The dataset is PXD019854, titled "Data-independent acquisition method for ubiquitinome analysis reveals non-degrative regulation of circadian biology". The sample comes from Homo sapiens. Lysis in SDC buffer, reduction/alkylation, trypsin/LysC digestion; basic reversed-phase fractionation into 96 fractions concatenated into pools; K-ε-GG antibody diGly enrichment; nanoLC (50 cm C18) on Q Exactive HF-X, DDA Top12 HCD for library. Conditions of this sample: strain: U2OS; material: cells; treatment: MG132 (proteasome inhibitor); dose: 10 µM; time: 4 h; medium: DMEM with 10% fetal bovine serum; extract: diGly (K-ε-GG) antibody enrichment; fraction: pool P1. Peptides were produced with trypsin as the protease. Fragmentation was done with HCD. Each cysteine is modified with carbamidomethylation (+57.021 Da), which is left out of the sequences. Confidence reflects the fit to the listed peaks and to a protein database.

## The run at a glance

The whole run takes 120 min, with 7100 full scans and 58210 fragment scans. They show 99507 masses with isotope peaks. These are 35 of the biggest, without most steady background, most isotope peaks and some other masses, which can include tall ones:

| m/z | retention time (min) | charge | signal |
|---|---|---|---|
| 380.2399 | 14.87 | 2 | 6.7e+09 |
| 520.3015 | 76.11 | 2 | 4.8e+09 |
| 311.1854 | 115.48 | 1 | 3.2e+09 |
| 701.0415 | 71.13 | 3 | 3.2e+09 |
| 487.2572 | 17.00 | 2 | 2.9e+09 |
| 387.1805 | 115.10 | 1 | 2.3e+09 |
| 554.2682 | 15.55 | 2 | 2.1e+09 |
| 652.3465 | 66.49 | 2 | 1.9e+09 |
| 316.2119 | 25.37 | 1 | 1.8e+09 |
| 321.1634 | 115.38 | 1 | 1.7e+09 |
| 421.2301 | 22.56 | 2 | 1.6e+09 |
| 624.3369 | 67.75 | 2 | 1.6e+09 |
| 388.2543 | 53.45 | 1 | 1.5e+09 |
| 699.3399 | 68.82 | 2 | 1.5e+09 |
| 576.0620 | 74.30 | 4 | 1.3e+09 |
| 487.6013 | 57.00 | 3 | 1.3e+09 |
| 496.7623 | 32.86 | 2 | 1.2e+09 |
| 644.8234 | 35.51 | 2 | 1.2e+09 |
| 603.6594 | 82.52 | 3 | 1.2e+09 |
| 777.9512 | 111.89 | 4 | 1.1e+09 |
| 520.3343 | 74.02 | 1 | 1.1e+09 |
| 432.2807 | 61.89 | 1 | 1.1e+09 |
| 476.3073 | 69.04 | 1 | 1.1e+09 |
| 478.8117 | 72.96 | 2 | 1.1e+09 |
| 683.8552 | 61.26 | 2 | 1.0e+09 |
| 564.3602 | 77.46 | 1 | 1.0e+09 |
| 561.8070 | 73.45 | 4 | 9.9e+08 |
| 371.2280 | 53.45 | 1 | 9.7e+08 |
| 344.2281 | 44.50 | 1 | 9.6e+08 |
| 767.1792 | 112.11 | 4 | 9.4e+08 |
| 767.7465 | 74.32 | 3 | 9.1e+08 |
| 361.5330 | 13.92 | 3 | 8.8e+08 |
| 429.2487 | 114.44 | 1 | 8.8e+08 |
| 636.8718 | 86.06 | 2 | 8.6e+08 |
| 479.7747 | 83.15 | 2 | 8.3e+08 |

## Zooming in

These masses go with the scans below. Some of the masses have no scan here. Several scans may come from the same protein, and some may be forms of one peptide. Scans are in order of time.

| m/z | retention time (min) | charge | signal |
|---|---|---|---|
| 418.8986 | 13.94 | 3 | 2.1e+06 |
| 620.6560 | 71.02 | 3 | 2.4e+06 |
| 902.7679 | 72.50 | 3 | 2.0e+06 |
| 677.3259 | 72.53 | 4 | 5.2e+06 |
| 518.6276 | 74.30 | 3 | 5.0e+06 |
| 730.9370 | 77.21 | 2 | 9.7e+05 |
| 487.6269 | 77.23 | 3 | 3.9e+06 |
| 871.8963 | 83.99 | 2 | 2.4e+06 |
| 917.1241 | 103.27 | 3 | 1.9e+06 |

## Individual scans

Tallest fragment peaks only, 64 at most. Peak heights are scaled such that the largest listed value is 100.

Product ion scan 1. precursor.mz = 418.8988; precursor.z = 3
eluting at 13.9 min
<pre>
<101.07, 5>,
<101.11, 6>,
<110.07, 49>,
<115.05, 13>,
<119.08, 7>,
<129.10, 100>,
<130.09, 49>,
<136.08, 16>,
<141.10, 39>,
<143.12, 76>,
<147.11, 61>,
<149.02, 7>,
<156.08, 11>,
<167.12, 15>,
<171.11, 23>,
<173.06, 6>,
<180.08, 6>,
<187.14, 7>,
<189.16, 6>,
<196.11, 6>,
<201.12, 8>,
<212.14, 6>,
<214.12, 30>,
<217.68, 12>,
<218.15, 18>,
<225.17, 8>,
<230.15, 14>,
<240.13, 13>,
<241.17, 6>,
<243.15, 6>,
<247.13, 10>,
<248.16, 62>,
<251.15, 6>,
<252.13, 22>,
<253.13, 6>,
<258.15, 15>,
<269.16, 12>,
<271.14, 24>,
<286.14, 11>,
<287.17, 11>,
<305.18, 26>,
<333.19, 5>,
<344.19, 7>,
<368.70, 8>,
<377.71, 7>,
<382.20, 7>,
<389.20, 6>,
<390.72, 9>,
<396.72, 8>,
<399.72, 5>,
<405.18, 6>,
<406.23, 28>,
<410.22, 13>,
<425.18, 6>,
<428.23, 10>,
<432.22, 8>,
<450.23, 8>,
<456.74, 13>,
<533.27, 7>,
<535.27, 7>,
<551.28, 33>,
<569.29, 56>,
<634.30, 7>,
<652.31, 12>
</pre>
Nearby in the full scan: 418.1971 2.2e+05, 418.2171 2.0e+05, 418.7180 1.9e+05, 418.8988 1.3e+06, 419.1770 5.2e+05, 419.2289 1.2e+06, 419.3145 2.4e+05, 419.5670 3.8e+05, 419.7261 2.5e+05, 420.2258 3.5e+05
Peptide candidates:
1. IK[GG]GGIHTADTK: 0.90
Source protein: RNA 3'-terminal phosphate cyclase (RTCA, O00442)
Peak annotations:
y1 147.11
y2 248.16
y5 535.27
y9^2 450.23
y1-18 129.10
y1-17 130.09
y2-18 230.15
internal HTAD 425.18
immonium K 101.11
immonium H 110.07

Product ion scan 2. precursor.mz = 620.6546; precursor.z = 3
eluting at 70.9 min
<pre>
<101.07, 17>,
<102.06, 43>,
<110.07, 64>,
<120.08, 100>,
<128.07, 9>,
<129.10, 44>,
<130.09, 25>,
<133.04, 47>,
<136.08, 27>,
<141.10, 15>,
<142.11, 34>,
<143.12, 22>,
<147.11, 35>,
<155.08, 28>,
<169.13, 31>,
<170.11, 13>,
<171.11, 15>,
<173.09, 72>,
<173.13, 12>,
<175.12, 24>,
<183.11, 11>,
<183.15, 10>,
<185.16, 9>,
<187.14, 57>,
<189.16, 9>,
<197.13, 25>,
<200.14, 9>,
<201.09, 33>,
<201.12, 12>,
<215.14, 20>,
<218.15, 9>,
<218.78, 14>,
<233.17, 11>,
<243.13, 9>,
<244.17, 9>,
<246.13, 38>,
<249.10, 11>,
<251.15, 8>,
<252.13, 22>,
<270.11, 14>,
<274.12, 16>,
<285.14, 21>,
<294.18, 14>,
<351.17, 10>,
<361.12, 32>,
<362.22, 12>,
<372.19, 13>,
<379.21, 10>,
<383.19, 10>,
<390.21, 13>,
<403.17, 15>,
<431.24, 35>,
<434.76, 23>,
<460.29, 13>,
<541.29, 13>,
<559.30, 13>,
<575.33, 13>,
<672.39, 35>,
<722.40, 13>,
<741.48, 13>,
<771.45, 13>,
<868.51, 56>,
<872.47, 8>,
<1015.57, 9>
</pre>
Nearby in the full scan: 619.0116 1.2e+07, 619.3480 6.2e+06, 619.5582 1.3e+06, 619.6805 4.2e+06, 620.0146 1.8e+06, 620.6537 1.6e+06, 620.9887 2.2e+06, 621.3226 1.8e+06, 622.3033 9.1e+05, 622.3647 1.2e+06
Peptide candidates:
1. AECLEK[GG]FPVIQHFK: 0.99
Source protein: Serine/threonine-protein phosphatase 2A activator (PTPA, Q15257)
Peak annotations:
y1 147.11
y2 294.18
y3 431.24
y4 559.30
y5 672.39
y6 771.45
y7 868.51
y7^2 434.76
y8 1015.57
b2 201.09
b3 361.12
y1-18 129.10
y1-17 130.09
y4-18 541.29
a2 173.09
internal IQH 379.21
internal ECL 403.17
internal PVIQH 575.33
internal PVIQHF 722.40
immonium Q 101.07
immonium E 102.06
immonium H 110.07
immonium F 120.08
immonium C(cam) 133.04

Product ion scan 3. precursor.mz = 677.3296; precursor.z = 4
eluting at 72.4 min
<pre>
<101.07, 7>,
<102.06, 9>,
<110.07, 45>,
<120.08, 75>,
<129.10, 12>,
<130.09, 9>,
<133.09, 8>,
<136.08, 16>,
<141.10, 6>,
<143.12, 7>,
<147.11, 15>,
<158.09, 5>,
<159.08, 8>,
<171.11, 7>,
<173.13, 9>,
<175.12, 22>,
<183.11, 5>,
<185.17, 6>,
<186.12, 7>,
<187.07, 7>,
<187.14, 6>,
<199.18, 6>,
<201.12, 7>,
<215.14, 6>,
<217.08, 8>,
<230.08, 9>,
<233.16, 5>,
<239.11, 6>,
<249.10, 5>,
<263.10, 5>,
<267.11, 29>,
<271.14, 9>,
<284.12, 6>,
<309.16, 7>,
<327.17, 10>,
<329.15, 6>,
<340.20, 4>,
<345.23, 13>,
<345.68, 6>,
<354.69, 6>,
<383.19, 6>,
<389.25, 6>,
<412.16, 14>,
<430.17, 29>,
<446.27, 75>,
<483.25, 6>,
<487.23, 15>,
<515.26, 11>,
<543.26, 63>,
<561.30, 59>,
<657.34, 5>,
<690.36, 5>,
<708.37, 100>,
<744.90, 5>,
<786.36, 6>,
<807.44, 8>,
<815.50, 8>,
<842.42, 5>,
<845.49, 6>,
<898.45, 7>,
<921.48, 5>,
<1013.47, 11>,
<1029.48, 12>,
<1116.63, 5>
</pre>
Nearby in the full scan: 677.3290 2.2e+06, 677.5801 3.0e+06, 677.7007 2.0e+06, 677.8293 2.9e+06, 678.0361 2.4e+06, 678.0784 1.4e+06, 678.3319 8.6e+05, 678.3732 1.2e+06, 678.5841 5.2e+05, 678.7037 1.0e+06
Peptide candidates:
1. HEYLPK[GG]M[Oxidation]PTQSEVDNVFDTGLR: 0.99
Source protein: Autophagy-related protein 101 (ATG101, Q9BSB4)
Peak annotations:
y1 175.12
y3 345.23
y4 446.27
y5 561.30
y6 708.37
y6^2 354.69
y7 807.44
y8 921.48
b2 267.11
b3 430.17
b4 543.26
b7 1029.48
b12^2 786.36
y1-17 158.09
y6-18 690.36
y6-18^2 345.68
b2-18 249.10
b3-18 412.16
a2 239.11
a4 515.26
internal GL-28 143.12
internal TG 159.08
internal GL 171.11
internal SE 217.08
internal DN 230.08
internal FD 263.10
internal PTQ-18 309.16
internal PTQ 327.17
internal VDN 329.15
internal PK[GG] 340.20
internal PK[GG]M[Oxidation] 487.23
immonium Q 101.07
immonium E 102.06
immonium H 110.07
immonium F 120.08
immonium Y 136.08

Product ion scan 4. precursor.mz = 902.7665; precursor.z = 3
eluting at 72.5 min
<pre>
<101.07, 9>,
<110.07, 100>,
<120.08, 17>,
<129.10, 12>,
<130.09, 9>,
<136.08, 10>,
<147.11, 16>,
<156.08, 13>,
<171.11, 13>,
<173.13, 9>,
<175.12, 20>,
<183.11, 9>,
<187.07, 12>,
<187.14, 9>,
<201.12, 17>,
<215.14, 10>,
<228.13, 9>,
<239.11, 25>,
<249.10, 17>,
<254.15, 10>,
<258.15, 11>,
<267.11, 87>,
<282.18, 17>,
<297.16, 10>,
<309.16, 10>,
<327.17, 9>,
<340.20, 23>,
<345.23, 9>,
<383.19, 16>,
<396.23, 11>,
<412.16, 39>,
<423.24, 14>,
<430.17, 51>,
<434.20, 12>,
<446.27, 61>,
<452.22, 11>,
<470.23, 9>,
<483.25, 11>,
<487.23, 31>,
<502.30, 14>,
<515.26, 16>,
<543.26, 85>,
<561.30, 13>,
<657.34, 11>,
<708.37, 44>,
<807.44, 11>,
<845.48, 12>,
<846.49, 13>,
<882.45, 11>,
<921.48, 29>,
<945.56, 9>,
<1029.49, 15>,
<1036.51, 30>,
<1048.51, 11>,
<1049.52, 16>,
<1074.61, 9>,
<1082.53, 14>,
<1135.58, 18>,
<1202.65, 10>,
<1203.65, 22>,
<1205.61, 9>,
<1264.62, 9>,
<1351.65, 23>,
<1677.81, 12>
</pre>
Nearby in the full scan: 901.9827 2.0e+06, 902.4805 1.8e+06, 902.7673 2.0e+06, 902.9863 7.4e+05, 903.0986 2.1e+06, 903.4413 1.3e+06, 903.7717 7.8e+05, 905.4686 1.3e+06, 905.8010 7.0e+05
The same neutral mass as scan 3, at another charge and at about the same time. The peaks in common include scan 3's b7, y1, y3, y4, y5, y6, y7 and y8.
Peptide candidates:
1. HEYLPK[GG]M[Oxidation]PTQSEVDNVFDTGLR: 0.99
Source protein: Autophagy-related protein 101 (ATG101, Q9BSB4)
Peak annotations:
y1 175.12
y3 345.23
y4 446.27
y5 561.30
y6 708.37
y7 807.44
y8 921.48
y9 1036.51
y10 1135.58
y11 1264.62
y12 1351.65
y15 1677.81
y18^2 1082.53
b2 267.11
b3 430.17
b4 543.26
b6 882.45
b7 1029.49
b2-18 249.10
b3-18 412.16
a2 239.11
a4 515.26
internal GL 171.11
internal PTQ-18 309.16
internal PTQ 327.17
internal PK[GG] 340.20
internal PK[GG]M[Oxidation] 487.23
immonium Q 101.07
immonium H 110.07
immonium F 120.08
immonium Y 136.08

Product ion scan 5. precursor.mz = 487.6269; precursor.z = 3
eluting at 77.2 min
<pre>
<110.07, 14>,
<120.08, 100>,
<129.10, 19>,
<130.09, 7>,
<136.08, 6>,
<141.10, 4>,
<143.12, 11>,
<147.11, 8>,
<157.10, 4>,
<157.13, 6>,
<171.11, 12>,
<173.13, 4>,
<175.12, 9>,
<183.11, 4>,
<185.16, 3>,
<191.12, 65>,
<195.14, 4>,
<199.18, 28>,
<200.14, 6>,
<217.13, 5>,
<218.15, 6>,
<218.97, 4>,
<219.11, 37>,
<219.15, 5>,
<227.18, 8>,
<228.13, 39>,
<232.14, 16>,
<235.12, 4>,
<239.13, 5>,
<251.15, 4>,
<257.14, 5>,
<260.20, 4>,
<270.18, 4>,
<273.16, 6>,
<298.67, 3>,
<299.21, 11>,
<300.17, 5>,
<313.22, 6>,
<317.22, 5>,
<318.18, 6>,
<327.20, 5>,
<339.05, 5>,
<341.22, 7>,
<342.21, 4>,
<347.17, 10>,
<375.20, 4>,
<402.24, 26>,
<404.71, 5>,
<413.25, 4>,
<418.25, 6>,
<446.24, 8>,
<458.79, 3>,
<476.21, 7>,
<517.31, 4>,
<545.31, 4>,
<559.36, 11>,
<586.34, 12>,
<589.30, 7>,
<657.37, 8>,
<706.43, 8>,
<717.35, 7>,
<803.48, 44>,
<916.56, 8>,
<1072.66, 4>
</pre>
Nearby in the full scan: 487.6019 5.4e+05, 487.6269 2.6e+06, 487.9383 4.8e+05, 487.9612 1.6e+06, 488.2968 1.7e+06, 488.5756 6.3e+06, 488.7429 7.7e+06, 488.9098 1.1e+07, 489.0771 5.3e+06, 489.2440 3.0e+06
Peptide candidates:
1. AFVAGVLPFK[GG]VAK: 0.99
Source protein: RNA 3'-terminal phosphate cyclase (RTCA, O00442)
Peak annotations:
y1 147.11
y2 218.15
y3 317.22
y4 559.36
y5 706.43
y6 803.48
y6^2 402.24
y7 916.56
y7^2 458.79
y9 1072.66
b2 219.11
b3 318.18
b5 446.24
b6 545.31
y1-18 129.10
y1-17 130.09
y2-18 200.14
y3-18 299.21
b3-18 300.17
a2 191.12
a5 418.25
a6 517.31
internal VA-28 143.12
internal GV 157.10
internal VA 171.11
internal VAG 228.13
internal GVL 270.18
internal VAGV 327.20
internal AGVL 341.22
internal K[GG]V 342.21
internal FVAG 375.20
internal K[GG]VA 413.25
internal PFK[GG]V 586.34
internal PFK[GG]VA 657.37
immonium F 120.08

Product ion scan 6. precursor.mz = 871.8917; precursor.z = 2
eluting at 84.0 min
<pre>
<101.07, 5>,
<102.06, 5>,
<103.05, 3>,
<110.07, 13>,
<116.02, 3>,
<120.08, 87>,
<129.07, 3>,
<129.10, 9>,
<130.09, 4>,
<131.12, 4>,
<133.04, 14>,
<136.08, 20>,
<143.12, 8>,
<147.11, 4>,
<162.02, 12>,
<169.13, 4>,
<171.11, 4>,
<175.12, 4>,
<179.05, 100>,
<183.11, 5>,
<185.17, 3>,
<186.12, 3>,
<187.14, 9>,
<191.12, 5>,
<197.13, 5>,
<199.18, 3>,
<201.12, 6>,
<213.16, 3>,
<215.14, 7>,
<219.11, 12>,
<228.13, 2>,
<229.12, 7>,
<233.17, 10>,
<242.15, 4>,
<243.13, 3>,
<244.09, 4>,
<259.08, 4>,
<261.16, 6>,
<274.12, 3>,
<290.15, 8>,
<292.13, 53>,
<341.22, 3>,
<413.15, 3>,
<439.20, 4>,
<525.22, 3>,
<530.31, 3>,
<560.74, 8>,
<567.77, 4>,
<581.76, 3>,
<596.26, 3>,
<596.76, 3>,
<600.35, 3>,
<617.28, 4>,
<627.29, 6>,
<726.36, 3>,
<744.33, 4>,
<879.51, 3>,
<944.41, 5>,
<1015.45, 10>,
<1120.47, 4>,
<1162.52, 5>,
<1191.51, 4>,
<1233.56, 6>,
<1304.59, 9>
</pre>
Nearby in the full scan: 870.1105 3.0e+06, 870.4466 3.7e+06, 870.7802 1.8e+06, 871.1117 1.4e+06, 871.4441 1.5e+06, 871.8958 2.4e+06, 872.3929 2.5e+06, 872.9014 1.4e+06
Peptide candidates:
1. IDYGTGHEAAFAAFLC: 0.90
Source protein: Serine/threonine-protein phosphatase 2A activator (PTPA, Q15257)
Peak annotations:
y1 179.05
y2 292.13
y3 439.20
b2 229.12
b7 744.33
b9 944.41
b10 1015.45
b11 1162.52
b11^2 581.76
b12 1233.56
b12^2 617.28
b13 1304.59
y2-18 274.12
a2 201.12
internal AF-28 191.12
internal AF 219.11
internal FL-28 233.17
internal FL 261.16
internal AAF 290.15
immonium E 102.06
immonium H 110.07
immonium F 120.08
immonium C(cam) 133.04
immonium Y 136.08

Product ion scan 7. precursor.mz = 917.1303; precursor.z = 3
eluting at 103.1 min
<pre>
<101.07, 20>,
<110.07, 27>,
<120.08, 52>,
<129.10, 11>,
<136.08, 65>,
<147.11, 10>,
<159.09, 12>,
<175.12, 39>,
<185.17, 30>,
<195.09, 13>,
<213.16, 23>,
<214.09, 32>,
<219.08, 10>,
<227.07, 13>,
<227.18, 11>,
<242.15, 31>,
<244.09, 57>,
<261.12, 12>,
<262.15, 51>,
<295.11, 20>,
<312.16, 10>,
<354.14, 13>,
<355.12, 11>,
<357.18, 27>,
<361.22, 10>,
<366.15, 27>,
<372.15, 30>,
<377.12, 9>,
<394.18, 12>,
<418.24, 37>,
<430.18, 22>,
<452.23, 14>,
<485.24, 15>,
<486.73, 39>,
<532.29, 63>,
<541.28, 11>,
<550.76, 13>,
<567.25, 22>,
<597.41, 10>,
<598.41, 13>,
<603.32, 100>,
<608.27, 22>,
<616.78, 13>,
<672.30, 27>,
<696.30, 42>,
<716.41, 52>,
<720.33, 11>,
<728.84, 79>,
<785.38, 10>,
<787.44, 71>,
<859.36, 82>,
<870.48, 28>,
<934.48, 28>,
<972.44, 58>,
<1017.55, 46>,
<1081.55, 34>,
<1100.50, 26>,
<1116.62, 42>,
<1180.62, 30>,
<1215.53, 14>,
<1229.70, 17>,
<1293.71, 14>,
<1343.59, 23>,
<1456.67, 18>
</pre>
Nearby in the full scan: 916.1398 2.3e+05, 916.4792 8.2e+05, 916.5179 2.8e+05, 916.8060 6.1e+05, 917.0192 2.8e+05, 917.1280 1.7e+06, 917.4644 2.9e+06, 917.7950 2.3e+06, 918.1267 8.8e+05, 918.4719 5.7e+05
Peptide candidates:
1. HGGTVDEYLQDQLIVFM[Oxidation]ALANGVSR: 0.99
Source protein: RNA 3'-terminal phosphate cyclase (RTCA, O00442)
Peak annotations:
y1 175.12
y2 262.15
y3 361.22
y4 418.24
y5 532.29
y6 603.32
y7 716.41
y8 787.44
y9 934.48
y10 1081.55
y10^2 541.28
y11 1180.62
y12 1293.71
b2 195.09
b5 452.23
b6 567.25
b7 696.30
b8 859.36
b8^2 430.18
b9 972.44
b9^2 486.73
b10 1100.50
b10^2 550.76
b11 1215.53
b11^2 608.27
b12 1343.59
b12^2 672.30
b13 1456.67
b13^2 728.84
b14^2 785.38
y9-64 870.48
y10-64 1017.55
y11-64 1116.62
y12-64 1229.70
b13-17^2 720.33
internal IV-28 185.17
internal IV 213.16
internal M[Oxidation]A 219.08
internal LI 227.18
internal LQ 242.15
internal QD 244.09
internal FM[Oxidation] 295.11
internal LQD 357.18
internal FM[Oxidation]A 366.15
internal QDQ 372.15
internal VFM[Oxidation] 394.18
internal LQDQ 485.24
immonium Q 101.07
immonium H 110.07
immonium F 120.08
immonium Y 136.08

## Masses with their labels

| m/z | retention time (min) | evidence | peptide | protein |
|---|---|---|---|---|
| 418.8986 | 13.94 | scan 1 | IK[GG]GGIHTADTK | RTCA |
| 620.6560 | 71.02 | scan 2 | AECLEK[GG]FPVIQHFK | PTPA |
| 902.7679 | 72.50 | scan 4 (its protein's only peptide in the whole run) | HEYLPK[GG]M[Oxidation]PTQSEVDNVFDTGLR | ATG101 (rests on one peptide) |
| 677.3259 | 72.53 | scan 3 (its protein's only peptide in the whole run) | HEYLPK[GG]M[Oxidation]PTQSEVDNVFDTGLR | ATG101 (rests on one peptide) |
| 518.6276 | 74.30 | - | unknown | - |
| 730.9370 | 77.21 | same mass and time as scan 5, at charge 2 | AFVAGVLPFK[GG]VAK | RTCA |
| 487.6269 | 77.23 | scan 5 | AFVAGVLPFK[GG]VAK | RTCA |
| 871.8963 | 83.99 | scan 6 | IDYGTGHEAAFAAFLC | PTPA |
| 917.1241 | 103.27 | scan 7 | HGGTVDEYLQDQLIVFM[Oxidation]ALANGVSR | RTCA |

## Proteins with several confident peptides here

- Scans 1, 5 and 7: 3 peptides of RNA 3'-terminal phosphate cyclase (RTCA, O00442). These scans cover residues 84-94, 196-208 and 287-311 of its 366 residues.
- Scans 2 and 6: 2 peptides of Serine/threonine-protein phosphatase 2A activator (PTPA, Q15257). These scans cover residues 184-199 and 332-345 of its 358 residues.